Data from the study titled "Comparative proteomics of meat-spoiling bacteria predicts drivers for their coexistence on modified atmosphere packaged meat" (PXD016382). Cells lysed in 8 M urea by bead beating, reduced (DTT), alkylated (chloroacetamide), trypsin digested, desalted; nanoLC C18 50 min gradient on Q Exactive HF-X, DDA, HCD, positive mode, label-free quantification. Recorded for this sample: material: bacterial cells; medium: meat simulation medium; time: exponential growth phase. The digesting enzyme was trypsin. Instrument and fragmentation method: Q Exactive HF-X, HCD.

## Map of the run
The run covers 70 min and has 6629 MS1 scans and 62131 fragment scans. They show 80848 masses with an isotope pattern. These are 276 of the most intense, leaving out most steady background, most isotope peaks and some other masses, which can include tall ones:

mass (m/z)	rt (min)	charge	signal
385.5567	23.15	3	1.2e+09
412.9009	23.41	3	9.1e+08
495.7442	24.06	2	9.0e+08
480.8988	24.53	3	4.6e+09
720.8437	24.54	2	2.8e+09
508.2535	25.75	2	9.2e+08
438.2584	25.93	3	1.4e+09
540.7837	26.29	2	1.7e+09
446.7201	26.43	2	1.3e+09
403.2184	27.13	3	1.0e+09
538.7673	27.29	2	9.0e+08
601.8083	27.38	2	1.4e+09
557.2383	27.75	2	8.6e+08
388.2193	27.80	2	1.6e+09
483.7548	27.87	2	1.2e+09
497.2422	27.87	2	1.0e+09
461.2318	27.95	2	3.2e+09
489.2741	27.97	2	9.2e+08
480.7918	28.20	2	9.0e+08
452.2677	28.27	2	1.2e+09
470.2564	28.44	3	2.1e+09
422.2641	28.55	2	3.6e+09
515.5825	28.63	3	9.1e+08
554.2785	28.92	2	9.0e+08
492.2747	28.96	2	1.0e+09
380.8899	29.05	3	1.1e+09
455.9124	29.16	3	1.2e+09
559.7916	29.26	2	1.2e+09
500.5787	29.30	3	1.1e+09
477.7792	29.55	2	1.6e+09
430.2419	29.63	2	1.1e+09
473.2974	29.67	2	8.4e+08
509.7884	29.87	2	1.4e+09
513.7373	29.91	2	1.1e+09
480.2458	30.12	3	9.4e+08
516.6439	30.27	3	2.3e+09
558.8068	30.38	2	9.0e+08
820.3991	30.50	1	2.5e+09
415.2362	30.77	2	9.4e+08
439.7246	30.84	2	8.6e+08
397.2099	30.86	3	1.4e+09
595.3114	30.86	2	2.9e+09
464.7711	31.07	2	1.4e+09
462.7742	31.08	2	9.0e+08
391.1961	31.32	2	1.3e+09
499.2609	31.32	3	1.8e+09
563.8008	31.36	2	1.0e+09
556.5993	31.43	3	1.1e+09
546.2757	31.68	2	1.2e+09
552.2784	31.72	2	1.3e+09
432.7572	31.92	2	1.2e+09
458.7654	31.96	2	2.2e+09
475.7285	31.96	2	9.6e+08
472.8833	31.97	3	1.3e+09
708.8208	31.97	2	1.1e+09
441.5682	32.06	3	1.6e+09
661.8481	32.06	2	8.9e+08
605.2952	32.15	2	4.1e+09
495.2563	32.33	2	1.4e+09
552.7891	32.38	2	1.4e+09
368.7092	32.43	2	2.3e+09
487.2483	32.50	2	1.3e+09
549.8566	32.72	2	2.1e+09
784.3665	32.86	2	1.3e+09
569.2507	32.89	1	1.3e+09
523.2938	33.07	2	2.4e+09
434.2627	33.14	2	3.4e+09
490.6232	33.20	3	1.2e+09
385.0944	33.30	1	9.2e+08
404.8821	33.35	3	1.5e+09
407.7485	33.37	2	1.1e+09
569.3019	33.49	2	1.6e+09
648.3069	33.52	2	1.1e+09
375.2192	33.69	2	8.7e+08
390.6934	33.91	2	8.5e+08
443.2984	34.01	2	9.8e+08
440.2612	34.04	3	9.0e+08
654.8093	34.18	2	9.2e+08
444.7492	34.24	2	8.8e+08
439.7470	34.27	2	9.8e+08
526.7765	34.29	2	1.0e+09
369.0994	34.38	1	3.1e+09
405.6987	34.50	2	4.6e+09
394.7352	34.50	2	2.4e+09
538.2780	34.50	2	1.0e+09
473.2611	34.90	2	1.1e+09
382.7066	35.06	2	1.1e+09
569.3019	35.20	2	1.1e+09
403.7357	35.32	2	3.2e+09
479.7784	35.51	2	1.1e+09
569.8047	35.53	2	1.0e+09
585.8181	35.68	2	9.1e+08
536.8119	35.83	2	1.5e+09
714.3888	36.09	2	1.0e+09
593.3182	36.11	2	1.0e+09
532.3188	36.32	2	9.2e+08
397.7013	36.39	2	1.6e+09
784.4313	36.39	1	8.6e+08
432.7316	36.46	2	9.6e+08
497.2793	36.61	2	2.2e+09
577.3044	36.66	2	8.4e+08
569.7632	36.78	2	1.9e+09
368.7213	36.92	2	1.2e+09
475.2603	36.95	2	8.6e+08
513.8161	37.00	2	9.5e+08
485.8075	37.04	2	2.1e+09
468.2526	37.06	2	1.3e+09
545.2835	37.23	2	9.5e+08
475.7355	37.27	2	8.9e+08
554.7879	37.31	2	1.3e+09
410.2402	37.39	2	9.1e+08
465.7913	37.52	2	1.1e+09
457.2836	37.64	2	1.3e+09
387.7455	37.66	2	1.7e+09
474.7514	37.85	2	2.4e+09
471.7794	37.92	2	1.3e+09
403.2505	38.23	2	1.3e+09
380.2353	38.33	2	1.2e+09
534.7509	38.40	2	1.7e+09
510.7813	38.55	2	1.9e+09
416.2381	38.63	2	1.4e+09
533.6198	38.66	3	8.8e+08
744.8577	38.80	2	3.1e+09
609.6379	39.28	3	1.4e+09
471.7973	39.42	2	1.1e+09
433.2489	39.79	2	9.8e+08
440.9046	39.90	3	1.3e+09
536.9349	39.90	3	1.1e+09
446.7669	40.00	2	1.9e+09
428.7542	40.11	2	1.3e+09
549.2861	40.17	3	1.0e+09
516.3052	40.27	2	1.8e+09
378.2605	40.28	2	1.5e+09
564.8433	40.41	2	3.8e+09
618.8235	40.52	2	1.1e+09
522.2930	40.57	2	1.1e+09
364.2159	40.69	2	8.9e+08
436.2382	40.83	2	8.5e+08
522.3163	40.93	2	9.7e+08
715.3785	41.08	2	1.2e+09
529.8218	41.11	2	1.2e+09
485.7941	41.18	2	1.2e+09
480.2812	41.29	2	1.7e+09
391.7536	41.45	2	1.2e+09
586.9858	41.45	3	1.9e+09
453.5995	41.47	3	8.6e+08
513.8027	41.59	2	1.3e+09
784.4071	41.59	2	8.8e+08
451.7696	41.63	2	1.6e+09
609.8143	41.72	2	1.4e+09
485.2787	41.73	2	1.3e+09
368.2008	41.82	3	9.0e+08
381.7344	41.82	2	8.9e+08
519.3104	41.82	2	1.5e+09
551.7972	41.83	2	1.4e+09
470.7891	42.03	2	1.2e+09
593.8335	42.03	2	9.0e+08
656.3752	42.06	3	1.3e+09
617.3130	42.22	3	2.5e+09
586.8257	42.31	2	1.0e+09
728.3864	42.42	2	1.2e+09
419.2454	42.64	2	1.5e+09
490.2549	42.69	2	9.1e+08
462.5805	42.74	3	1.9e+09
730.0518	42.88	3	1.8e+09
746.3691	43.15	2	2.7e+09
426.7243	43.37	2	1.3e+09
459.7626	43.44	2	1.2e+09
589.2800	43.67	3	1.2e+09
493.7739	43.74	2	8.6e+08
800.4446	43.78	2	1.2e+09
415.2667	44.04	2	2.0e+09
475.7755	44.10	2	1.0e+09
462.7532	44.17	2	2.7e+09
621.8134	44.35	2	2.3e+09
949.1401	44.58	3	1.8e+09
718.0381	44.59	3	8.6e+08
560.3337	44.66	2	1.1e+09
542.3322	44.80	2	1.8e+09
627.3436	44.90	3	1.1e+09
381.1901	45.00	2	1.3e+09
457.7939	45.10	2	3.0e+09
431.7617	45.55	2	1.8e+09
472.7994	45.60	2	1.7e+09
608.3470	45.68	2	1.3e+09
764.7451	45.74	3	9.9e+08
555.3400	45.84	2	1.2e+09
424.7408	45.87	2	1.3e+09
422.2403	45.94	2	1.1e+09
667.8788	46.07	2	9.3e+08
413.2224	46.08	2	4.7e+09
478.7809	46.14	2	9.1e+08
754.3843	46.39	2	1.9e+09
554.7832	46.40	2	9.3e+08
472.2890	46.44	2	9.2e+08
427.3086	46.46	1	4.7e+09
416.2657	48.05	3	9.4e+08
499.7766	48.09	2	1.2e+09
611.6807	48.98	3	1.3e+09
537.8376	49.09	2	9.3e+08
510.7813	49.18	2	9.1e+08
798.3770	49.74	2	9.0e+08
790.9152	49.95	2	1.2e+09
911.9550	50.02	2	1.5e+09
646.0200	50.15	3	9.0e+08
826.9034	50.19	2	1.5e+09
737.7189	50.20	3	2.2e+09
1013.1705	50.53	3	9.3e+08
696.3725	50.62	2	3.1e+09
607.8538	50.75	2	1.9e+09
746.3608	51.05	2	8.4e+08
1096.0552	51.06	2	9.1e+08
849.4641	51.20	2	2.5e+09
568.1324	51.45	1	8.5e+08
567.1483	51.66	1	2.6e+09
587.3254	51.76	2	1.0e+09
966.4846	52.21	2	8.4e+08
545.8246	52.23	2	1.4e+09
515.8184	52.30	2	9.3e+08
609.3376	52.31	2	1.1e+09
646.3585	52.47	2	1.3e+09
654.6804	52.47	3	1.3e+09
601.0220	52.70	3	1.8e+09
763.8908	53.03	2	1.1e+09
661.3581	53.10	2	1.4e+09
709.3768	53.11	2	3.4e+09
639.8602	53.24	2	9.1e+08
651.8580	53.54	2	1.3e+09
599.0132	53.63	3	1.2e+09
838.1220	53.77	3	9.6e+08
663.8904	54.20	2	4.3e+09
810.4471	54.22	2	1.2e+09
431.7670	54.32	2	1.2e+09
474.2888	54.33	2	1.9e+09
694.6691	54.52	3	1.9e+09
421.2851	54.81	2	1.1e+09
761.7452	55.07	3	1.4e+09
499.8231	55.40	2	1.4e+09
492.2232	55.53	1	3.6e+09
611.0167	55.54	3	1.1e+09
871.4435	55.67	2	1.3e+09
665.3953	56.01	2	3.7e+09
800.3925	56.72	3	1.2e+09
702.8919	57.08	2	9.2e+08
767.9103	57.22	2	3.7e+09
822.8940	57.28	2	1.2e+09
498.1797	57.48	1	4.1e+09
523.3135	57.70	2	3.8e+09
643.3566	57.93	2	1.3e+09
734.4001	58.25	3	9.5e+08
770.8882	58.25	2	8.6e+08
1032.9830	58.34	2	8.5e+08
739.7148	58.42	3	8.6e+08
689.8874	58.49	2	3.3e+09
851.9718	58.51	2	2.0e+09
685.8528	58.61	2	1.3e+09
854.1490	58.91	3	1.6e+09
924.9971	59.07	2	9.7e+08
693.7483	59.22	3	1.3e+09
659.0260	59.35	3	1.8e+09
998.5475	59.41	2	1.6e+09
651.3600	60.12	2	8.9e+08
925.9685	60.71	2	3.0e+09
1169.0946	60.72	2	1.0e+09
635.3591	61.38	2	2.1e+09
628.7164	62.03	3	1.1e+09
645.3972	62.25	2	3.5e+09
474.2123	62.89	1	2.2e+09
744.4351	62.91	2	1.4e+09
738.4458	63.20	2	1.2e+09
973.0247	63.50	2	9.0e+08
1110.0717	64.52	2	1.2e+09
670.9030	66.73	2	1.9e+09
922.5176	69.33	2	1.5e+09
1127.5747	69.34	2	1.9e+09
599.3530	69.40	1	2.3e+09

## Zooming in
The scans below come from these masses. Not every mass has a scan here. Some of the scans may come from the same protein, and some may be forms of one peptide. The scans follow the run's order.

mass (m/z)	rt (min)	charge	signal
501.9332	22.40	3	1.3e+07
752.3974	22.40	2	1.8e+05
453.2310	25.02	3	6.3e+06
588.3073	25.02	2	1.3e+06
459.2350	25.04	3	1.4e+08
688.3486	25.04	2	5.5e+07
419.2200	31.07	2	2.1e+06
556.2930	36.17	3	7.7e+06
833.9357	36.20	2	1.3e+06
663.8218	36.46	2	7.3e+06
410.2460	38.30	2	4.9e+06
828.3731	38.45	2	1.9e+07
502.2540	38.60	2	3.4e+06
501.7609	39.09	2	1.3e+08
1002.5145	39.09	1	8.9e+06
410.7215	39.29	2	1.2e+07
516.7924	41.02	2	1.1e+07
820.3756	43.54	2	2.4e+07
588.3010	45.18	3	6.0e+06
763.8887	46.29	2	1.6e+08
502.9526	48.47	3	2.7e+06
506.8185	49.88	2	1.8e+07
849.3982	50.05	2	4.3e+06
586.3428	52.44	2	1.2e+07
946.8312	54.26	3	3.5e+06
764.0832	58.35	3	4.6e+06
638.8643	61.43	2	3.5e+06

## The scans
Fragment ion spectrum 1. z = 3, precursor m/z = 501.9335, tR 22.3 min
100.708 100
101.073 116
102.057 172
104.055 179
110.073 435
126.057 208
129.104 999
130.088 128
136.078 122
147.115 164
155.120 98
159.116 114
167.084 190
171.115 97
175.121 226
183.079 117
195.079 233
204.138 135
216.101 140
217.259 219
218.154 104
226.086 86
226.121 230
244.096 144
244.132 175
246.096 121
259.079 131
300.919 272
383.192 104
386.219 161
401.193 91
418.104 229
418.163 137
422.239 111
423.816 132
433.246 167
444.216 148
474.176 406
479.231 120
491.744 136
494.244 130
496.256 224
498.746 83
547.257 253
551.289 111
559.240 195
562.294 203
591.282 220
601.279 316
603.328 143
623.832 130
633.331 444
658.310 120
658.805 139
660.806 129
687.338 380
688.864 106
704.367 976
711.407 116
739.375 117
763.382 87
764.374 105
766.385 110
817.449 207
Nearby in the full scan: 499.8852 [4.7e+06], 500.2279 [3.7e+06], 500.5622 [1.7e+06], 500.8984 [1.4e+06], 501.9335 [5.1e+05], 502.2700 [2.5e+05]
Candidates:
1. KEADDKIAAESQAK (near certain, 99%)
Fragment ions:
- 147.12: y1+ +K
- 218.15: y2+ +A
- 433.25: y4+ +SQ
- 562.29: y5+ +E
- 633.33: y6+ +A
- 704.37: y7+ +A
- 817.45: y8+ +I
- 623.83: y12++
- 444.22: b4+
- 559.24: b5+ +D
- 687.34: b6+ +K
- 129.10: y1-H2O+
- 130.09: y1-NH3+
- 496.26: precursor-NH3+++
- 101.07: immonium Q
- 102.06: immonium E

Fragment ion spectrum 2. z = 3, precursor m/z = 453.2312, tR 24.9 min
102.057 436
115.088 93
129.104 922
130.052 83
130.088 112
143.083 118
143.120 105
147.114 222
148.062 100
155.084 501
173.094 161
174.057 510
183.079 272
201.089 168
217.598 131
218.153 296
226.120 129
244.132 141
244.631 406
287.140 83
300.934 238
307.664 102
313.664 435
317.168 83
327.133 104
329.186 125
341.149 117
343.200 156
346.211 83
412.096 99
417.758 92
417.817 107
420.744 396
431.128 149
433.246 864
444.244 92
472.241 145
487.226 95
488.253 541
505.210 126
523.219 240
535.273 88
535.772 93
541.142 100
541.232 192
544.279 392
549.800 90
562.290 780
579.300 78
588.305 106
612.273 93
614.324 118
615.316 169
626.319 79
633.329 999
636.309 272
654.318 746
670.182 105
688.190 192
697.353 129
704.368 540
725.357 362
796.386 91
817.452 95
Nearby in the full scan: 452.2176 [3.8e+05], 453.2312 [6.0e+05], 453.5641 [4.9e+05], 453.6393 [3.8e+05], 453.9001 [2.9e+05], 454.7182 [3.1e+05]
Candidates:
1. EADD[-18.0106]KIAAESQAK (toss-up, 45%)
2. EAD[-18.0106]DKIAAESQAK (toss-up, 40%)
3. anything else (long shot, 15%)
Fragment ions for the first candidate:
- 147.11: y1+ +K
- 218.15: y2+ +A
- 346.21: y3+ +Q
- 433.25: y4+ +S
- 562.29: y5+ +E
- 633.33: y6+ +A
- 317.17: y6++
- 704.37: y7+ +A
- 817.45: y8+ +I
- 579.30: y11++ +DD[-18.0106]K
- 201.09: b2+ +EA
- 541.23: b5+ +DD[-18.0106]K
- 654.32: b6+ +I
- 725.36: b7+ +A
- 129.10: y1-H2O+
- 130.09: y1-NH3+
- 329.19: y3-NH3+
- 544.28: y5-H2O+
- 615.32: y6-H2O+
- 183.08: b2-H2O+
- 523.22: b5-H2O+
- 636.31: b6-H2O+
- 102.06: a1+
- 173.09: a2+
- 626.32: a6+
- 115.09: int. AA-CO
- 143.08: int. AA
- 226.12: int. D[-18.0106]K
- 287.14: int. SQA
- 341.15: int. DD[-18.0106]K

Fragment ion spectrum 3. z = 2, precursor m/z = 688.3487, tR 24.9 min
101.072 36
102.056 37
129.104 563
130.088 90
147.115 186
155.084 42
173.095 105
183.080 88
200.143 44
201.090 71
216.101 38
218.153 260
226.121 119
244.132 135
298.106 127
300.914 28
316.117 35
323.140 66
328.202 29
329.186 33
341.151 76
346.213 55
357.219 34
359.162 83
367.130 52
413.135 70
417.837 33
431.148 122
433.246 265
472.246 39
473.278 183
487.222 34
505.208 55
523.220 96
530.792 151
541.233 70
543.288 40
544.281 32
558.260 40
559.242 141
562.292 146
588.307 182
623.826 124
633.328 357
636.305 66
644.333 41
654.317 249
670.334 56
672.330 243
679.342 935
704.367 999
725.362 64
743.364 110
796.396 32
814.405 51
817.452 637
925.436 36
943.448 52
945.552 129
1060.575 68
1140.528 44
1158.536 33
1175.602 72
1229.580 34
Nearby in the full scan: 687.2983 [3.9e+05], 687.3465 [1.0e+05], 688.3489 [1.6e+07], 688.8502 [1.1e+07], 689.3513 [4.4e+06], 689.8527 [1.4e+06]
Against scan 1, this peptide measures about 128.10 Da lighter. The peaks in common include scan 1's y1+, y2+, y4+, y5+, y6+, y7+, y8+ and y12++. Moved by the same mass: scan 1's b4+ to 316.12 (b3+ here), b5+ to 431.15 (b4+ here), b6+ to 559.24 (b5+ here).
Candidates:
1. EADDKIAAESQAK (near certain, 99%)
Fragment ions:
- 147.12: y1+ +K
- 218.15: y2+ +A
- 346.21: y3+ +Q
- 433.25: y4+ +S
- 562.29: y5+ +E
- 633.33: y6+ +A
- 704.37: y7+ +A
- 817.45: y8+ +I
- 945.55: y9+ +K
- 473.28: y9++
- 1060.58: y10+ +D
- 530.79: y10++
- 1175.60: y11+ +D
- 588.31: y11++
- 623.83: y12++ +A
- 201.09: b2+ +EA
- 316.12: b3+ +D
- 431.15: b4+ +D
- 559.24: b5+ +K
- 672.33: b6+ +I
- 743.36: b7+ +A
- 814.41: b8+ +A
- 943.45: b9+ +E
- 1158.54: b11+ +SQ
- 1229.58: b12+ +A
- 129.10: y1-H2O+
- 130.09: y1-NH3+
- 200.14: y2-H2O+
- 328.20: y3-H2O+
- 329.19: y3-NH3+
- 544.28: y5-H2O+
- 183.08: b2-H2O+
- 298.11: b3-H2O+
- 413.14: b4-H2O+
- 541.23: b5-H2O+
- 654.32: b6-H2O+
- 725.36: b7-H2O+
- 796.40: b8-H2O+
- 925.44: b9-H2O+
- 1140.53: b11-H2O+
- 102.06: a1+
- 173.10: a2+
- 644.33: a6+
- 679.34: precursor-H2O++
- 216.10: int. SQ
- 244.13: int. DK
- 357.22: int. DKI
- 359.16: int. DDK
- 472.25: int. DDKI
- 101.07: immonium Q

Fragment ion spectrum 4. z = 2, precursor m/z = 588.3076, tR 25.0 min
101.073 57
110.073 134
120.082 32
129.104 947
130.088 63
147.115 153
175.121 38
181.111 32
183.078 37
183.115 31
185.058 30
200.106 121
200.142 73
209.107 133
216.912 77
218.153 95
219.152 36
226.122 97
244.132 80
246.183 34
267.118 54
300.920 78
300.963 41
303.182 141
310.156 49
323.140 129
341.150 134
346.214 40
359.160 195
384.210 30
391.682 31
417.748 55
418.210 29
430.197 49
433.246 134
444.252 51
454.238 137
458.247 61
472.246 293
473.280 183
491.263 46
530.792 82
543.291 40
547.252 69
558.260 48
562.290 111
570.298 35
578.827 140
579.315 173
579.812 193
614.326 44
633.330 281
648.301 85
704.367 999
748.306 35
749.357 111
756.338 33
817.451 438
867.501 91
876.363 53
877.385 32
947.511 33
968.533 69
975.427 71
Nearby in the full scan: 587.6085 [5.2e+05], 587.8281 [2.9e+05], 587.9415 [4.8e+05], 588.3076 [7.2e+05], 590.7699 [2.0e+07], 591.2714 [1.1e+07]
Relative to scan 3, this peptide measures about 200.08 Da lighter. The two peak together, so the shorter may have broken off the longer in the ion source. Shared peaks include scan 3's y3+, y4+, y5+, y6+, y7+, y8+, y9++ and y10++. Moved by the same mass: that scan's b5+ to 359.16 (b3+ here), b6+ to 472.25 (b4+ here), b8+ to 614.33 (b6+ here).
Candidates:
1. DDKIAAESQAK (near certain, 99%)
Fragment ions:
- 147.12: y1+ +K
- 218.15: y2+ +A
- 346.21: y3+ +Q
- 433.25: y4+ +S
- 562.29: y5+ +E
- 633.33: y6+ +A
- 704.37: y7+ +A
- 817.45: y8+ +I
- 473.28: y9++ +K
- 530.79: y10++ +D
- 359.16: b3+ +DDK
- 472.25: b4+ +I
- 614.33: b6+ +AA
- 129.10: y1-H2O+
- 130.09: y1-NH3+
- 200.14: y2-H2O+
- 341.15: b3-H2O+
- 454.24: b4-H2O+
- 444.25: a4+
- 200.11: int. QA
- 244.13: int. DK
- 101.07: immonium Q

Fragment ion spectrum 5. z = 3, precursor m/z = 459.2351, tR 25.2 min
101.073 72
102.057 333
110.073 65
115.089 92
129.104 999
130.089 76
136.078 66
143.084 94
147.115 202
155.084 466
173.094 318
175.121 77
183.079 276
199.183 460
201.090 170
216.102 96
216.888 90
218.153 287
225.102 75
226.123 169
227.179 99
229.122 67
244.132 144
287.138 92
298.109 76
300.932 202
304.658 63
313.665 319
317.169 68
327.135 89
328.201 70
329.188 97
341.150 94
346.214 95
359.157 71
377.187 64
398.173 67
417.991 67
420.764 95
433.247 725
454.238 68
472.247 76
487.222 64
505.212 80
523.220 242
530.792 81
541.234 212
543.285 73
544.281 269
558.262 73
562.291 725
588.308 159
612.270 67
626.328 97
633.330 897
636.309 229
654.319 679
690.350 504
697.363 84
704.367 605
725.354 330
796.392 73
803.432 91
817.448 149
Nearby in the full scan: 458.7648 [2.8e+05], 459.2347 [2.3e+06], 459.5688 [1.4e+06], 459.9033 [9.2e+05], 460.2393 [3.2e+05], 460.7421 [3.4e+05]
Same neutral mass as scan 3, in a different charge state and at about the same time. The peaks in common include that scan's y3+, y4+, y5+, y6+, y7+, y8+, y10++ and y11++.
Candidates:
1. EADDKIAAESQAK (near certain, 99%)
Fragment ions:
- 147.12: y1+ +K
- 218.15: y2+ +A
- 346.21: y3+ +Q
- 433.25: y4+ +S
- 562.29: y5+ +E
- 633.33: y6+ +A
- 317.17: y6++
- 704.37: y7+ +A
- 817.45: y8+ +I
- 530.79: y10++ +DK
- 588.31: y11++ +D
- 201.09: b2+ +EA
- 129.10: y1-H2O+
- 130.09: y1-NH3+
- 328.20: y3-H2O+
- 329.19: y3-NH3+
- 544.28: y5-H2O+
- 183.08: b2-H2O+
- 298.11: b3-H2O+
- 541.23: b5-H2O+
- 654.32: b6-H2O+
- 725.35: b7-H2O+
- 796.39: b8-H2O+
- 102.06: a1+
- 173.09: a2+
- 115.09: int. AA-CO
- 143.08: int. AA
- 216.10: int. SQ
- 244.13: int. DK
- 287.14: int. SQA
- 472.25: int. DDKI
- 101.07: immonium Q

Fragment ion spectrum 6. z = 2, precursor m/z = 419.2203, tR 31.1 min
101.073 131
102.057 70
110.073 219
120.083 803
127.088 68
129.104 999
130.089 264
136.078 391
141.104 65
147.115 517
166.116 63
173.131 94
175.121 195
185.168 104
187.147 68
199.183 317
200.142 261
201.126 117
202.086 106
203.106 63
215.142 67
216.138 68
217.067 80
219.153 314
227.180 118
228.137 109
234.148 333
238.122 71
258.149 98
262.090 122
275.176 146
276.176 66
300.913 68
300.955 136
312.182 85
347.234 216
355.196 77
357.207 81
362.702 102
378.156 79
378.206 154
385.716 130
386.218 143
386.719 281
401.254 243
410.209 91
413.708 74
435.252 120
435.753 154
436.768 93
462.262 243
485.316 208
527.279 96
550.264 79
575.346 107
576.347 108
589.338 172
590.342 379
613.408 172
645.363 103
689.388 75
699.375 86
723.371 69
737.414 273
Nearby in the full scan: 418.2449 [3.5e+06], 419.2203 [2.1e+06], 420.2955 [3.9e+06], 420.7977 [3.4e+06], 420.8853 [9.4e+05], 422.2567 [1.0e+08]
Candidates:
1. M[+15.9949]NLDISK with an M+1 precursor (near certain, 99%)
Fragment ions:
- 147.12: y1+ +K
- 234.15: y2+ +S
- 347.23: y3+ +I
- 462.26: y4+ +D
- 575.35: y5+ +L
- 689.39: y6+ +N
- 262.09: b2+ +M[+15.9949]N
- 129.10: y1-H2O+
- 130.09: y1-NH3+
- 216.14: y2-H2O+
- 386.72: precursor-CH4SO++
- 410.21: precursor-NH3++
- 576.35: y5+ M+1

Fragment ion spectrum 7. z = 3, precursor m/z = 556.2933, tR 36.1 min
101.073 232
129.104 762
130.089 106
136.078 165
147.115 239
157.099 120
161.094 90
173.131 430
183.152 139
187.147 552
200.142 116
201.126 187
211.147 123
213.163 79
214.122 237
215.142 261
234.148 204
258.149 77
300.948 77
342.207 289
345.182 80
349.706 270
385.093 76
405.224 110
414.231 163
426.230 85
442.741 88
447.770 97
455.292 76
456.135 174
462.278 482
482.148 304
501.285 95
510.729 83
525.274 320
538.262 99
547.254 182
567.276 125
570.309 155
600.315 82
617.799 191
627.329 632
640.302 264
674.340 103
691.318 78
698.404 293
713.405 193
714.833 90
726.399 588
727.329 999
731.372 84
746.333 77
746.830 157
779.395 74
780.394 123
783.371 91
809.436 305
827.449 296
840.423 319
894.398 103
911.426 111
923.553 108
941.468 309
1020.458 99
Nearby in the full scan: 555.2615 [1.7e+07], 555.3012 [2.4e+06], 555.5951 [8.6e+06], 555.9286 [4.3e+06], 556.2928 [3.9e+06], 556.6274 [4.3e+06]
Candidates:
1. AIRNDGVTLSDYQSK (near certain, 99%)
Fragment ions:
- 147.12: y1+ +K
- 234.15: y2+ +S
- 525.27: y4+ +YQ
- 640.30: y5+ +D
- 727.33: y6+ +S
- 840.42: y7+ +L
- 941.47: y8+ +T
- 570.31: b5+
- 627.33: b6+ +G
- 726.40: b7+ +V
- 827.45: b8+ +T
- 414.23: b8++
- 129.10: y1-H2O+
- 130.09: y1-NH3+
- 345.18: y3-NH3+
- 809.44: b8-H2O+
- 405.22: b8-H2O++
- 698.40: a7+
- 258.15: int. GVT
- 101.07: immonium Q
- 136.08: immonium Y

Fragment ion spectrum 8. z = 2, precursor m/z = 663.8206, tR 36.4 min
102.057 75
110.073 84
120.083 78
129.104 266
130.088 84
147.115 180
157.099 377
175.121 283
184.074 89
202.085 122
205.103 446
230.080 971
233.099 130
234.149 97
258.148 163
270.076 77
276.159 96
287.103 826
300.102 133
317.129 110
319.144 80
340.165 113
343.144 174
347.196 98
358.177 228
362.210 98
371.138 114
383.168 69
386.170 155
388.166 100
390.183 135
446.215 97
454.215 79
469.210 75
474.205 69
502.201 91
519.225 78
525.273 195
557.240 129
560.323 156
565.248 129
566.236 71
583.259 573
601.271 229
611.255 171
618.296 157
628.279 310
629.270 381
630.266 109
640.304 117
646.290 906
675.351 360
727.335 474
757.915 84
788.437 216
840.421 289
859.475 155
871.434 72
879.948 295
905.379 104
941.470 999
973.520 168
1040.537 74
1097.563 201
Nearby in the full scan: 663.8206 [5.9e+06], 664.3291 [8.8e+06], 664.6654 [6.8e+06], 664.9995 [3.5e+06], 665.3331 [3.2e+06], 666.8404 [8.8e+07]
Compared with scan 7, this peptide measures about 340.23 Da lighter. Recurring here: that scan's y1+, y2+, y4+, y5+, y6+, y7+ and y8+. Shifted by that mass: that scan's b5+ to 230.08 (b2+ here), b6+ to 287.10 (b3+ here), b7+ to 386.17 (b4+ here).
Candidates:
1. NDGVTLSDYQSK (near certain, 99%)
Fragment ions:
- 147.12: y1+ +K
- 234.15: y2+ +S
- 362.21: y3+ +Q
- 525.27: y4+ +Y
- 640.30: y5+ +D
- 727.34: y6+ +S
- 840.42: y7+ +L
- 941.47: y8+ +T
- 1040.54: y9+ +V
- 1097.56: y10+ +G
- 230.08: b2+ +ND
- 287.10: b3+ +G
- 386.17: b4+ +V
- 129.10: y1-H2O+
- 130.09: y1-NH3+
- 270.08: b3-NH3+
- 469.21: b5-H2O+
- 202.09: a2+
- 358.18: a4+
- 258.15: int. GVT
Apparently also in the isolation window: TMDENKDALNALDEQKR (3+, m/z 664.33): y1+ 175.12, b2+ 233.10, y4+ 560.32, y5+ 675.35, y6+ 788.44, y7+ 859.48, b8+ 905.38, y8+ 973.52

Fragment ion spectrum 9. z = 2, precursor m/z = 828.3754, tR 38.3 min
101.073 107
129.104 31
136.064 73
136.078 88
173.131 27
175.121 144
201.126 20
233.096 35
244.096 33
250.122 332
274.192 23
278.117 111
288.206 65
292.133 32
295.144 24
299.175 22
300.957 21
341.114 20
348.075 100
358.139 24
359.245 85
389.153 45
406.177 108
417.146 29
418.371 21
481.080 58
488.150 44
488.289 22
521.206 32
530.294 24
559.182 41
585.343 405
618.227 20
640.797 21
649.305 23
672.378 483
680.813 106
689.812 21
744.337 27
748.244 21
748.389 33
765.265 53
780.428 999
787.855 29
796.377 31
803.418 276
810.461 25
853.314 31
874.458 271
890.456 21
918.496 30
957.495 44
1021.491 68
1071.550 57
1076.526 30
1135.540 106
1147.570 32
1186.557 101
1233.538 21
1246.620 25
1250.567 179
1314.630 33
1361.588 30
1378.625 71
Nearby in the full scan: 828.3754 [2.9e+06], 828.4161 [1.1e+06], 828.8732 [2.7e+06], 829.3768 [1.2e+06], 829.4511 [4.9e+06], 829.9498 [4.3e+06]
Candidates:
1. NYQDNM[+15.9949]AMSPEAIR (near certain, 99%)
Fragment ions:
- 175.12: y1+ +R
- 288.21: y2+ +I
- 359.25: y3+ +A
- 488.29: y4+ +E
- 585.34: y5+ +P
- 672.38: y6+ +S
- 803.42: y7+ +M
- 874.46: y8+ +A
- 1021.49: y9+ +M[+15.9949]
- 1135.54: y10+ +N
- 1250.57: y11+ +D
- 1378.63: y12+ +Q
- 689.81: y12++
- 278.12: b2+ +NY
- 406.18: b3+ +Q
- 521.21: b4+ +D
- 957.50: y9-CH4SO+
- 1233.54: y11-NH3+
- 1314.63: y12-CH4SO+
- 1361.59: y12-NH3+
- 680.81: y12-H2O++
- 389.15: b3-NH3+
- 618.23: b5-NH3+
- 765.27: b6-NH3+
- 250.12: a2+
- 796.38: precursor-CH4SO++
- 244.10: int. QD
- 292.13: int. YQ
- 358.14: int. QDN
- 101.07: immonium Q
- 136.08: immonium Y

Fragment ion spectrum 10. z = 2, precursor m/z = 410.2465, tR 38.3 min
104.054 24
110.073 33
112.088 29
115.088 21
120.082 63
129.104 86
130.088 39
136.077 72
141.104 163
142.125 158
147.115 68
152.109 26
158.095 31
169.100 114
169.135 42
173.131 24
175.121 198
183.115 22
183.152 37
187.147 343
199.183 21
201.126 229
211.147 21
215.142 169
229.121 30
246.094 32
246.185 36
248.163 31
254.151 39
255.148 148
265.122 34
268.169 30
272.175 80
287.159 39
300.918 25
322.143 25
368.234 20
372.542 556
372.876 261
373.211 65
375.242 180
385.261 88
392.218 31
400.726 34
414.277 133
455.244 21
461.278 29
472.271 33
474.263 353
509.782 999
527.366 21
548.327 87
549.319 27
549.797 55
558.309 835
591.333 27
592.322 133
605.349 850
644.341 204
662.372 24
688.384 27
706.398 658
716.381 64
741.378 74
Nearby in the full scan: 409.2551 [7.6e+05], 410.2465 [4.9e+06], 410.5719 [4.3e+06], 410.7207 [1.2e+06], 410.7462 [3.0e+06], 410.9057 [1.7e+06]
Candidates:
1. ITGYLPR (near certain, 99%)
Fragment ions:
- 175.12: y1+ +R
- 272.18: y2+ +P
- 385.26: y3+ +L
- 548.33: y4+ +Y
- 605.35: y5+ +G
- 706.40: y6+ +T
- 215.14: b2+ +IT
- 158.10: y1-NH3+
- 255.15: y2-NH3+
- 368.23: y3-NH3+
- 688.38: y6-H2O+
- 254.15: b3-H2O+
- 187.15: a2+
- 322.14: int. TGY
- 112.09: immonium R-NH3
- 136.08: immonium Y

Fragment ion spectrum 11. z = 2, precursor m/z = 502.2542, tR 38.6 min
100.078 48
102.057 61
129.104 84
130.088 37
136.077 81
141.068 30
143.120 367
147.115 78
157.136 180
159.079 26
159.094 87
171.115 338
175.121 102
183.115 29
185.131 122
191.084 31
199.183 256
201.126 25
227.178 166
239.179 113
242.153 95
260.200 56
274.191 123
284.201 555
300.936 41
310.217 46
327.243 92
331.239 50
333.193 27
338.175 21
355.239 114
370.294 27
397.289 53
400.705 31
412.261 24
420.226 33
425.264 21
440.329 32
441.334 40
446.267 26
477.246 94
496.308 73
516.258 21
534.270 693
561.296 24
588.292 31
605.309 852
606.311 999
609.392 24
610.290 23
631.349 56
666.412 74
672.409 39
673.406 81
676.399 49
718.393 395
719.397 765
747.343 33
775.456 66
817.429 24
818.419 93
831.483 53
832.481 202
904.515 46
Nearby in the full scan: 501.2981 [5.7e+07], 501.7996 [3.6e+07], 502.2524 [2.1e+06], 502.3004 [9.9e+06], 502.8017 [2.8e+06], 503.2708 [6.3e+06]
Candidates:
1. ADWNAN[+0.9840]ALK (very likely, 85%)
2. anything else (long shot, 15%)
Fragment ions:
- 147.12: y1+ +K
- 260.20: y2+ +L
- 331.24: y3+ +A
- 446.27: y4+ +N[+0.9840]
- 631.35: y6+ +NA
- 817.43: y7+ +W
- 129.10: y1-H2O+
- 130.09: y1-NH3+
- 400.71: y7-NH3++
- 159.08: a2+
- 159.09: immonium W

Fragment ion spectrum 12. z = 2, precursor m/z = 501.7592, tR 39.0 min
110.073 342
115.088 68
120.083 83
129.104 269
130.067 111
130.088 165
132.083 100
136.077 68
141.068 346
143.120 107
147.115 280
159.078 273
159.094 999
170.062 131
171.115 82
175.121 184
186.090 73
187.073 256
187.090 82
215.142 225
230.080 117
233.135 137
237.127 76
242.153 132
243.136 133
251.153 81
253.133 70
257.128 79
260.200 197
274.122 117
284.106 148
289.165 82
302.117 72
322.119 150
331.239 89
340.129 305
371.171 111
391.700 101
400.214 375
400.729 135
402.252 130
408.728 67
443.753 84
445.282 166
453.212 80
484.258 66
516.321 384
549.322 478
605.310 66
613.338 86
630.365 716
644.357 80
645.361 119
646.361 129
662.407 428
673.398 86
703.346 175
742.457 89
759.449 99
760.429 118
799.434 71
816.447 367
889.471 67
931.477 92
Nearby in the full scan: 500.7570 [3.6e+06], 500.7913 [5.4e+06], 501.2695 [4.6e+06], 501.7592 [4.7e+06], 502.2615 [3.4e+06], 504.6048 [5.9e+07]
Against scan 11, this peptide measures about 0.99 Da lighter. The peaks in common include scan 11's y1+, y2+ and y3+. Moved by the same mass: that scan's y4+ to 445.28, y6+ to 630.37, y7+ to 816.45.
Candidates:
1. ADWNANALK (near certain, 99%)
Fragment ions:
- 147.12: y1+ +K
- 260.20: y2+ +L
- 331.24: y3+ +A
- 445.28: y4+ +N
- 516.32: y5+ +A
- 630.37: y6+ +N
- 816.45: y7+ +W
- 408.73: y7++
- 931.48: y8+ +D
- 187.07: b2+ +AD
- 129.10: y1-H2O+
- 130.09: y1-NH3+
- 613.34: y6-NH3+
- 400.21: y7-NH3++
- 159.08: a2+
- 186.09: int. NA
- 257.13: int. ANA
- 274.12: int. DW-CO
- 302.12: int. DW
- 371.17: int. NANA
- 159.09: immonium W
Apparently also in the isolation window: DSHLFLNR (2+, m/z 501.27): y1+ 175.12, y2+ 289.17, b3+ 340.13, y3+ 402.25, y4+ 549.32, y5+ 662.41

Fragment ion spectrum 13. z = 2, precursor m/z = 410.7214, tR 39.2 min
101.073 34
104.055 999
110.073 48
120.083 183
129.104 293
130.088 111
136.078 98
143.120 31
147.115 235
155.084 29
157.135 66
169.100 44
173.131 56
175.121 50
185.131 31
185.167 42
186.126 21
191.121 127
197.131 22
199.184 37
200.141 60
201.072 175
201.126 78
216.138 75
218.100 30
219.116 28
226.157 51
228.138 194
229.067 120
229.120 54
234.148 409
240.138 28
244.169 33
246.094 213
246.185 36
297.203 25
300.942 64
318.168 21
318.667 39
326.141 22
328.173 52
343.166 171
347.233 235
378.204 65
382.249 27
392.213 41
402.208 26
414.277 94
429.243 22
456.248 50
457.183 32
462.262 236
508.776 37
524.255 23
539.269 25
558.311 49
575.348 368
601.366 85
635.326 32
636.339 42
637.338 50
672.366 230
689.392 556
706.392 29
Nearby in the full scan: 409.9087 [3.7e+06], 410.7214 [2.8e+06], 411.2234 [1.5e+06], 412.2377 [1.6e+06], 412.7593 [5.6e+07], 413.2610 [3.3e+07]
Candidates:
1. MNLDISK (near certain, 98%)
Fragment ions:
- 147.12: y1+ +K
- 234.15: y2+ +S
- 347.23: y3+ +I
- 462.26: y4+ +D
- 575.35: y5+ +L
- 689.39: y6+ +N
- 246.09: b2+ +MN
- 129.10: y1-H2O+
- 130.09: y1-NH3+
- 216.14: y2-H2O+
- 672.37: y6-NH3+
- 229.07: b2-NH3+
- 457.18: b4-NH3+
- 218.10: a2+
- 402.21: precursor-NH3++
- 173.13: int. IS-CO
- 200.14: int. NL-CO
- 201.13: int. IS
- 228.14: int. NL
- 229.12: int. LD
- 343.17: int. NLD
- 429.24: int. LDIS
- 456.25: int. NLDI
- 104.06: immonium M

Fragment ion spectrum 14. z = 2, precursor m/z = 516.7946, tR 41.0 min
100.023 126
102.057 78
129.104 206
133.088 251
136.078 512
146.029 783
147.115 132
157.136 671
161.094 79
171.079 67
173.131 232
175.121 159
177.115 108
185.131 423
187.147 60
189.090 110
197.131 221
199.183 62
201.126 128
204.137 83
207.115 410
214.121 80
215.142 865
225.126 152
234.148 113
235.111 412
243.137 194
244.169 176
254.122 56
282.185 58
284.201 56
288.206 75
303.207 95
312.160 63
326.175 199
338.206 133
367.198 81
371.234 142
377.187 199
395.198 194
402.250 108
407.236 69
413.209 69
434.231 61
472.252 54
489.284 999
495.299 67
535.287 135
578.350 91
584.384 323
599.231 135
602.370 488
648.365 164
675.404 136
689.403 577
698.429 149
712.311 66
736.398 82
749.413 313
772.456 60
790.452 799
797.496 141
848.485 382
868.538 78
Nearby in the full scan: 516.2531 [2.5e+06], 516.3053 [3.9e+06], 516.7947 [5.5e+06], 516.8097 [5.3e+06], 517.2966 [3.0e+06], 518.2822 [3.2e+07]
Candidates:
1. ELTSISNIR (near certain, 99%)
Fragment ions:
- 175.12: y1+ +R
- 288.21: y2+ +I
- 402.25: y3+ +N
- 489.28: y4+ +S
- 602.37: y5+ +I
- 689.40: y6+ +S
- 790.45: y7+ +T
- 243.14: b2+ +EL
- 225.13: b2-H2O+
- 326.18: b3-H2O+
- 413.21: b4-H2O+
- 102.06: a1+
- 215.14: a2+
Apparently also in the isolation window: YAVNPAIVGK (2+, m/z 516.31): y1+ 147.12, y2+ 204.14, b2+ 235.11, y3+ 303.21, y6+ 584.38, y7+ 698.43, y8+ 797.50, y9+ 868.54

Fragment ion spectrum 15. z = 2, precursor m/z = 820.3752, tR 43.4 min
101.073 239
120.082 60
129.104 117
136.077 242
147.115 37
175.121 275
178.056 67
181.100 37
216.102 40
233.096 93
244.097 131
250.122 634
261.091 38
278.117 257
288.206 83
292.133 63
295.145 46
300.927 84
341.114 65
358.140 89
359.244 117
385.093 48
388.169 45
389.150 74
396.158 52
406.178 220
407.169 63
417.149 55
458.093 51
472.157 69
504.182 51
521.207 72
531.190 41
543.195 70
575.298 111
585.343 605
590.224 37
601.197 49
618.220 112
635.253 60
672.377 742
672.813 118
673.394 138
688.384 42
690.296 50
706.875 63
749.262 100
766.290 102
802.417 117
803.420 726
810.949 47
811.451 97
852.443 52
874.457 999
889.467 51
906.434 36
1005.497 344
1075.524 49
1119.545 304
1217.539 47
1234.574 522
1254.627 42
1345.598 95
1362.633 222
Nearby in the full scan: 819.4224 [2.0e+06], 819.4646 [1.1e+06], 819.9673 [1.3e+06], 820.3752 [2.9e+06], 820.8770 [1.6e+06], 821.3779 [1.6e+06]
Relative to scan 9, the neutral mass is about 16.00 Da lighter. The peaks in common include that scan's b4+, y1+, y2+, y3+, y5+, y6+, y7+ and y8+. Moved by the same mass: that scan's y9+ to 1005.50, y10+ to 1119.55, y11+ to 1234.57, y12+ to 1362.63.
Candidates:
1. NYQDNMAMSPEAIR (near certain, 99%)
Fragment ions:
- 175.12: y1+ +R
- 288.21: y2+ +I
- 359.24: y3+ +A
- 585.34: y5+ +PE
- 672.38: y6+ +S
- 803.42: y7+ +M
- 874.46: y8+ +A
- 1005.50: y9+ +M
- 1119.55: y10+ +N
- 1234.57: y11+ +D
- 1362.63: y12+ +Q
- 278.12: b2+ +NY
- 406.18: b3+ +Q
- 521.21: b4+ +D
- 635.25: b5+ +N
- 766.29: b6+ +M
- 1217.54: y11-NH3+
- 1345.60: y12-NH3+
- 672.81: y12-H2O++
- 261.09: b2-NH3+
- 388.17: b3-H2O+
- 389.15: b3-NH3+
- 504.18: b4-NH3+
- 618.22: b5-NH3+
- 749.26: b6-NH3+
- 250.12: a2+
- 216.10: int. QD-CO
- 244.10: int. QD
- 292.13: int. YQ
- 358.14: int. QDN
- 101.07: immonium Q
- 136.08: immonium Y

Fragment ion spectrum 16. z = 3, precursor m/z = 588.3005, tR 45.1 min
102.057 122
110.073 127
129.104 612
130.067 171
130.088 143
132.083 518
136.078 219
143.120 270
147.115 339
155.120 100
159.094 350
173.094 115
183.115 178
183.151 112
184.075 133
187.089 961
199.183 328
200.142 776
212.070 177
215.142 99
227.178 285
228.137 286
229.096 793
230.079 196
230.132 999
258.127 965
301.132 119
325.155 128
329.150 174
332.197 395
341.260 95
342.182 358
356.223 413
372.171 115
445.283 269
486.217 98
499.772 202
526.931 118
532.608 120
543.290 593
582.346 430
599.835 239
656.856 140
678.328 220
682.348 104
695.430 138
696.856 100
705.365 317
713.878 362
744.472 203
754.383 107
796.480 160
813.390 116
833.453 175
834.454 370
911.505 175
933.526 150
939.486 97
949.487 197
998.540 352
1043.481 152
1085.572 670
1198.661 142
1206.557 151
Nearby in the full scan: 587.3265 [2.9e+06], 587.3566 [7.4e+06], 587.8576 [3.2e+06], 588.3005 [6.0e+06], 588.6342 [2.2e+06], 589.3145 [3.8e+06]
Candidates: no reliable match

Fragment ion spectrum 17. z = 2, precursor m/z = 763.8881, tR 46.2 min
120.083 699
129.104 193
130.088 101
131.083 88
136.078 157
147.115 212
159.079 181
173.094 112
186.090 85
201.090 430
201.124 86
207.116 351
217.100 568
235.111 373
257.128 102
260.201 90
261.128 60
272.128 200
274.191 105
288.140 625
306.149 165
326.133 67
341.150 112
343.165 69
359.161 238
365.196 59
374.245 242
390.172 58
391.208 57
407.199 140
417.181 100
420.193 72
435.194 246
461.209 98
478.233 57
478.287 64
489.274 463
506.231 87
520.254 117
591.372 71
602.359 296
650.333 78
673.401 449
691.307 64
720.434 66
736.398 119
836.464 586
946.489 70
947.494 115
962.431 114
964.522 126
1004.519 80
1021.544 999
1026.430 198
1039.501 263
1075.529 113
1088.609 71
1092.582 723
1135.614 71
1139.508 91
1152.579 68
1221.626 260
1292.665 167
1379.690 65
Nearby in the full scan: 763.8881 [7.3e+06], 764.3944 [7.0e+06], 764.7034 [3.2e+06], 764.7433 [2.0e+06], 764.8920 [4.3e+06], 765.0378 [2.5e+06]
Candidates:
1. FSAEAGQYAIDNIK (near certain, 99%)
Fragment ions:
- 147.12: y1+ +K
- 260.20: y2+ +I
- 374.25: y3+ +N
- 489.27: y4+ +D
- 602.36: y5+ +I
- 673.40: y6+ +A
- 836.46: y7+ +Y
- 964.52: y8+ +Q
- 1021.54: y9+ +G
- 1092.58: y10+ +A
- 1221.63: y11+ +E
- 1292.67: y12+ +A
- 1379.69: y13+ +S
- 235.11: b2+ +FS
- 306.15: b3+ +A
- 435.19: b4+ +E
- 506.23: b5+ +A
- 129.10: y1-H2O+
- 130.09: y1-NH3+
- 947.49: y8-NH3+
- 1004.52: y9-NH3+
- 217.10: b2-H2O+
- 288.14: b3-H2O+
- 417.18: b4-H2O+
- 207.12: a2+
- 407.20: a4+
- 478.23: a5+
- 131.08: int. SA-CO
- 159.08: int. SA
- 173.09: int. AE-CO
- 186.09: int. GQ
- 201.09: int. AE
- 257.13: int. AGQ
- 272.13: int. AEA
- 343.17: int. IDN
- 359.16: int. SAEA
- 420.19: int. AGQY
- 120.08: immonium F
- 136.08: immonium Y
Apparently also in the isolation window: NIHIIEGM[+15.9949]DILGGSNDGSGTM[+15.9949]K (3+, m/z 764.37): b3+ 365.20, b4+ 478.29, b5+ 591.37, y11+ 1026.43, b9+ 1039.50, y12+ 1139.51

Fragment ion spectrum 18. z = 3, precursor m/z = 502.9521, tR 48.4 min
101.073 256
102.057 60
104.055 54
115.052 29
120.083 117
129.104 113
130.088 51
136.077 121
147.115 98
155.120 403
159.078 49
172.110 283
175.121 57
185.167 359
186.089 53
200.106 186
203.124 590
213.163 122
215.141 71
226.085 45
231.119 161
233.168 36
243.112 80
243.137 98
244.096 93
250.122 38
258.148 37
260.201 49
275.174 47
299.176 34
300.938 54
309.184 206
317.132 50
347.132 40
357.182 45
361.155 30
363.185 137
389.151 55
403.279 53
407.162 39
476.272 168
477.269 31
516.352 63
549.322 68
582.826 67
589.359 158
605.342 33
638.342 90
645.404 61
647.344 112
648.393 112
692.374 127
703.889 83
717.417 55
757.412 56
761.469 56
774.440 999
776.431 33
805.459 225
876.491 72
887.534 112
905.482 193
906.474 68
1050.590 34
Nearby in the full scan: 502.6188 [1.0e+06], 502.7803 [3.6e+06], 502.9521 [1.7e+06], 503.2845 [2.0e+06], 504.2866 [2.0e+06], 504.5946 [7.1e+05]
Candidates:
1. VLENYLEELKQK with an M+1 precursor (near certain, 99%)
Fragment ions:
- 147.12: y1+ +K
- 275.17: y2+ +Q
- 403.28: y3+ +K
- 516.35: y4+ +L
- 645.40: y5+ +E
- 774.44: y6+ +E
- 887.53: y7+ +L
- 1050.59: y8+ +Y
- 582.83: y9++ +N
- 647.34: y10++ +E
- 703.89: y11++ +L
- 213.16: b2+ +VL
- 129.10: y1-H2O+
- 130.09: y1-NH3+
- 258.15: y2-NH3+
- 757.41: y6-NH3+
- 638.34: y10-H2O++
- 185.17: a2+
- 357.18: int. LEN
- 389.15: int. ENY-H2O
- 407.16: int. ENY
- 101.07: immonium Q
- 102.06: immonium E
- 136.08: immonium Y

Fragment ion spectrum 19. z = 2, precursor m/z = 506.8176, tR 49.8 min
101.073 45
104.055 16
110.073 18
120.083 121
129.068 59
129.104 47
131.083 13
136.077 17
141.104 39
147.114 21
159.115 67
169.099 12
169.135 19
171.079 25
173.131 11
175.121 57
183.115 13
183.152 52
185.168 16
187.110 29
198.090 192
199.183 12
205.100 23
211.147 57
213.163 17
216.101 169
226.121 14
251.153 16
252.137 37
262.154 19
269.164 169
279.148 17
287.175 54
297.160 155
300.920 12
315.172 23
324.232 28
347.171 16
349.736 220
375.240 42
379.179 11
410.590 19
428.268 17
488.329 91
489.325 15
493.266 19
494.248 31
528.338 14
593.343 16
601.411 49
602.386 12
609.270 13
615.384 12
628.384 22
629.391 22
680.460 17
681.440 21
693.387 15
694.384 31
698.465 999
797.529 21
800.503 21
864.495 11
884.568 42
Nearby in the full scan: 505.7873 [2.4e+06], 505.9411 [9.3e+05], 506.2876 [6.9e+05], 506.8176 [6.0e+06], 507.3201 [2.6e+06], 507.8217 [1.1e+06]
Candidates:
1. GASVPLILSR (near certain, 99%)
Fragment ions:
- 175.12: y1+ +R
- 262.15: y2+ +S
- 375.24: y3+ +L
- 488.33: y4+ +I
- 601.41: y5+ +L
- 698.47: y6+ +P
- 349.74: y6++
- 797.53: y7+ +V
- 884.57: y8+ +S
- 129.07: b2+ +GA
- 216.10: b3+ +S
- 315.17: b4+ +V
- 680.46: y6-H2O+
- 681.44: y6-NH3+
- 198.09: b3-H2O+
- 297.16: b4-H2O+
- 101.07: a2+
- 287.18: a4+
- 159.12: int. SV-CO
- 169.10: int. SV-H2O
- 183.15: int. PL-CO
- 187.11: int. SV
- 211.15: int. PL
- 324.23: int. PLI

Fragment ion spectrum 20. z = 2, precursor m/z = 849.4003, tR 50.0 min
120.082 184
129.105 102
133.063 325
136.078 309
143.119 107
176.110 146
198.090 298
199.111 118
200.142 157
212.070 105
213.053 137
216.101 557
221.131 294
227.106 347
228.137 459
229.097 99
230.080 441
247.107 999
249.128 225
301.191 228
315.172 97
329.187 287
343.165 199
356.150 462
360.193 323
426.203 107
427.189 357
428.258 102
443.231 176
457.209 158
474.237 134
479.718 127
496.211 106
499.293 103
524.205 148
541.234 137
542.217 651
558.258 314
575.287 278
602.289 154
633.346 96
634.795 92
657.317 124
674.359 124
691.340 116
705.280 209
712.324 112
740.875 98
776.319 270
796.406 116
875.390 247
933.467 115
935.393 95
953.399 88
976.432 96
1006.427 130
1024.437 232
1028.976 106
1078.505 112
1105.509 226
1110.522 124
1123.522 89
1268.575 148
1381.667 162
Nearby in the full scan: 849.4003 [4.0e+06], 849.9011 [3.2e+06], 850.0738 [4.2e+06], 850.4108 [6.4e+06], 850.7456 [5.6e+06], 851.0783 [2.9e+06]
Candidates:
1. FTPEEADYAVTNLNN (near certain, 99%)
Fragment ions:
- 133.06: y1+ +N
- 247.11: y2+ +N
- 360.19: y3+ +L
- 474.24: y4+ +N
- 575.29: y5+ +T
- 674.36: y6+ +V
- 249.13: b2+ +FT
- 953.40: b8+
- 1024.44: b9+ +A
- 229.10: y2-H2O+
- 230.08: y2-NH3+
- 343.17: y3-NH3+
- 558.26: y5-NH3+
- 935.39: b8-H2O+
- 1006.43: b9-H2O+
- 1105.51: b10-H2O+
- 221.13: a2+
- 315.17: int. VTN
- 356.15: int. PEE
- 427.19: int. PEEA
- 428.26: int. VTNL
- 443.23: int. TNLN
- 542.22: int. PEEAD
- 705.28: int. PEEADY
- 120.08: immonium F
- 136.08: immonium Y
Apparently also in the isolation window: ASGLYDNSM[+15.9949]IVLYGDHYGISNSR (3+, m/z 850.07): b3+ 216.10, b4+ 329.19, y7+ 796.41, y8+ 933.47, y11+ 1268.58, y12+ 1381.67

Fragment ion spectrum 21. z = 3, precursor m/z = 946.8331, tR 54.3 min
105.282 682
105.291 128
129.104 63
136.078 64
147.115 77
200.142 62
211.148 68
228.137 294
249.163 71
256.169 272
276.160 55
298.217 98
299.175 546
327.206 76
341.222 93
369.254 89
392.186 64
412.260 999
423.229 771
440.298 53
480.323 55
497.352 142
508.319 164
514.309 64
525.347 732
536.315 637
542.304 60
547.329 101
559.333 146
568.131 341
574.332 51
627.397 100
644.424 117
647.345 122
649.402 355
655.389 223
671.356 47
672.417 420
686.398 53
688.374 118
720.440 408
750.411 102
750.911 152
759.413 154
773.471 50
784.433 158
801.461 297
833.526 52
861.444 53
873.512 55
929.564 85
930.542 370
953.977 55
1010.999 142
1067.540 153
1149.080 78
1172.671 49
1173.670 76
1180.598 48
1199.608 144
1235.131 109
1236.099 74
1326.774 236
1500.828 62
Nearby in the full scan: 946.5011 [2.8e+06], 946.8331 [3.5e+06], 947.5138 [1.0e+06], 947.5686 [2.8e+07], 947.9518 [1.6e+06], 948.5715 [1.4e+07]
Candidates: not identified

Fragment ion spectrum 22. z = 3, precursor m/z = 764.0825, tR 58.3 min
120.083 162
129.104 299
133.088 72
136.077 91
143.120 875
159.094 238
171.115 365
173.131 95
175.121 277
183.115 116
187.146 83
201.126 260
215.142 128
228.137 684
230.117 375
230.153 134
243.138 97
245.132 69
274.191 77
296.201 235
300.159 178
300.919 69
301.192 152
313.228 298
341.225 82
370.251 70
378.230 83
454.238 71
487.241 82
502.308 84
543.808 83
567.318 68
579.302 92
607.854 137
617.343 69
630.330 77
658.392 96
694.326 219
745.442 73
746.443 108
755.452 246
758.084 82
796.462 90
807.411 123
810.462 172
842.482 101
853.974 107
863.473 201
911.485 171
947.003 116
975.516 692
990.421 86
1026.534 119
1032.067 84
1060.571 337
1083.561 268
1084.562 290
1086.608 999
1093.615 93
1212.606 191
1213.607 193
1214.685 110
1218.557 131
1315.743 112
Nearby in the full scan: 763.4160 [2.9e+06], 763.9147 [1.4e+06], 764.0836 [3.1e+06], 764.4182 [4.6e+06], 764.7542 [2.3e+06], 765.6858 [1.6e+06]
Candidates:
1. GLGLGADDYLTKPFSPGELIAR (near certain, 99%)
Fragment ions:
- 175.12: y1+ +R
- 301.19: y5++
- 658.39: y6+ +G
- 755.45: y7+ +P
- 378.23: y7++
- 842.48: y8+ +S
- 1086.61: y10+ +PF
- 543.81: y10++
- 607.85: y11++ +K
- 1315.74: y12+ +T
- 796.46: y14++ +YL
- 853.97: y15++ +D
- 911.49: y16++ +D
- 947.00: y17++ +A
- 975.52: y18++ +G
- 1032.07: y19++ +L
- 1060.57: y20++ +G
- 171.12: b2+ +GL
- 228.14: b3+ +G
- 341.23: b4+ +L
- 143.12: a2+
- 313.23: a4+
- 758.08: precursor-H2O+++
- 187.15: int. LT-CO
- 215.14: int. LT
- 230.15: int. TK
- 243.14: int. EL
- 245.13: int. PF
- 300.16: int. GEL
- 120.08: immonium F
- 136.08: immonium Y

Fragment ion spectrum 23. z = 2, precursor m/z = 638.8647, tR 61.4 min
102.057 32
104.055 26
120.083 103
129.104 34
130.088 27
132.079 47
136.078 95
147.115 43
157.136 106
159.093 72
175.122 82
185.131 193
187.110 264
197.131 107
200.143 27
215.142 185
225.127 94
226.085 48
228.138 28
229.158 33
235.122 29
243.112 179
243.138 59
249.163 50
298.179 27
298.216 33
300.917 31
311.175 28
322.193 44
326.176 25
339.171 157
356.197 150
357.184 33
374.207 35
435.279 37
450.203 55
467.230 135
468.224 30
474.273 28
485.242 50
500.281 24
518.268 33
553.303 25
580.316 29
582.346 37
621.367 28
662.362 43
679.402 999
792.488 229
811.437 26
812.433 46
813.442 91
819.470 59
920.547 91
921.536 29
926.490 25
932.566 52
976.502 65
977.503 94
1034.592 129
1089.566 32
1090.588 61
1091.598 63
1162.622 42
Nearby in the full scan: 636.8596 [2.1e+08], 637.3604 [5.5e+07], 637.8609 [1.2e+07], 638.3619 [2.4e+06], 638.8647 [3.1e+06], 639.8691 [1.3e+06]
Candidates:
1. ELNQLPFLFR (near certain, 99%)
Fragment ions:
- 175.12: y1+ +R
- 322.19: y2+ +F
- 435.28: y3+ +L
- 582.35: y4+ +F
- 679.40: y5+ +P
- 792.49: y6+ +L
- 920.55: y7+ +Q
- 1034.59: y8+ +N
- 243.14: b2+ +EL
- 357.18: b3+ +N
- 485.24: b4+ +Q
- 225.13: b2-H2O+
- 339.17: b3-H2O+
- 467.23: b4-H2O+
- 580.32: b5-H2O+
- 102.06: a1+
- 215.14: a2+
- 200.14: int. LN-CO
- 228.14: int. LN
- 243.11: int. NQ
- 356.20: int. LNQ
- 120.08: immonium F

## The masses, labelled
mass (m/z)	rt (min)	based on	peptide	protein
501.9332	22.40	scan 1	KEADDKIAAESQAK	Putative host cell surface-exposed lipoprotein Ltp-like HTH region domain-containing protein (A0A7Z8G3E2)
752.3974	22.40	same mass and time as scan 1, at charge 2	KEADDKIAAESQAK	Putative host cell surface-exposed lipoprotein Ltp-like HTH region domain-containing protein (A0A7Z8G3E2)
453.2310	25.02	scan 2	EADD[-18.0106]KIAAESQAK (site uncertain)	Putative host cell surface-exposed lipoprotein Ltp-like HTH region domain-containing protein (A0A7Z8G3E2)
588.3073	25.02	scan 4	DDKIAAESQAK	Putative host cell surface-exposed lipoprotein Ltp-like HTH region domain-containing protein (A0A7Z8G3E2)
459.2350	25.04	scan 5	EADDKIAAESQAK	Putative host cell surface-exposed lipoprotein Ltp-like HTH region domain-containing protein (A0A7Z8G3E2)
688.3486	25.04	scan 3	EADDKIAAESQAK	Putative host cell surface-exposed lipoprotein Ltp-like HTH region domain-containing protein (A0A7Z8G3E2)
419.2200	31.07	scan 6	M[+15.9949]NLDISK with an M+1 precursor	pisI
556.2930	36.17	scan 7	AIRNDGVTLSDYQSK	pisI
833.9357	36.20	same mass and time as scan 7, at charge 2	AIRNDGVTLSDYQSK	pisI
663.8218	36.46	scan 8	NDGVTLSDYQSK	pisI
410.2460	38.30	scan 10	ITGYLPR	Thioredoxin (A0AAW9JSD0)
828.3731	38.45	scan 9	NYQDNM[+15.9949]AMSPEAIR	Putative host cell surface-exposed lipoprotein Ltp-like HTH region domain-containing protein (A0A7Z8G3E2)
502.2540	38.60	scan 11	ADWNAN[+0.9840]ALK	Putative host cell surface-exposed lipoprotein Ltp-like HTH region domain-containing protein (A0A7Z8G3E2)
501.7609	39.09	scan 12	ADWNANALK	Putative host cell surface-exposed lipoprotein Ltp-like HTH region domain-containing protein (A0A7Z8G3E2)
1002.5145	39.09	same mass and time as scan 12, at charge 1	ADWNANALK	Putative host cell surface-exposed lipoprotein Ltp-like HTH region domain-containing protein (A0A7Z8G3E2)
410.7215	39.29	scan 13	MNLDISK	pisI
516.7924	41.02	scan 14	ELTSISNIR	pisI
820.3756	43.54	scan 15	NYQDNMAMSPEAIR	Putative host cell surface-exposed lipoprotein Ltp-like HTH region domain-containing protein (A0A7Z8G3E2)
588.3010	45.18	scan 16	unknown	-
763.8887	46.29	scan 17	FSAEAGQYAIDNIK	Putative host cell surface-exposed lipoprotein Ltp-like HTH region domain-containing protein (A0A7Z8G3E2)
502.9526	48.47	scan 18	VLENYLEELKQK with an M+1 precursor	pisI
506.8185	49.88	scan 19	GASVPLILSR	pisI
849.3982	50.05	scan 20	FTPEEADYAVTNLNN	Putative host cell surface-exposed lipoprotein Ltp-like HTH region domain-containing protein (A0A7Z8G3E2)
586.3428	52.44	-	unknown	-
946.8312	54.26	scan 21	unknown	-
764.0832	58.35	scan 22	GLGLGADDYLTKPFSPGELIAR	Response regulator transcription factor (A0AAW9K4X4)
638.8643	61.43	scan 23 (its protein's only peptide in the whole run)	ELNQLPFLFR	DUF2334 domain-containing protein (A0AAW9K739) (rests on one peptide)

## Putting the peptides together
- Scans 1, 2, 3, 4, 5, 9, 11, 12, 15, 17 and 20: 7 peptides of Putative host cell surface-exposed lipoprotein Ltp-like HTH region domain-containing protein (CKN69_11870, A0A7Z8G3E2). These scans cover residues 63-76, 126-148, 152-165 and 176-190 of its 190 residues.
- Scans 6, 7, 8, 13, 14, 18 and 19: 6 peptides of Putative piscicolin 126 immunity protein PisI (pisI, Q93QD2). These scans cover residues 40-83 and 87-95 of its 98 residues.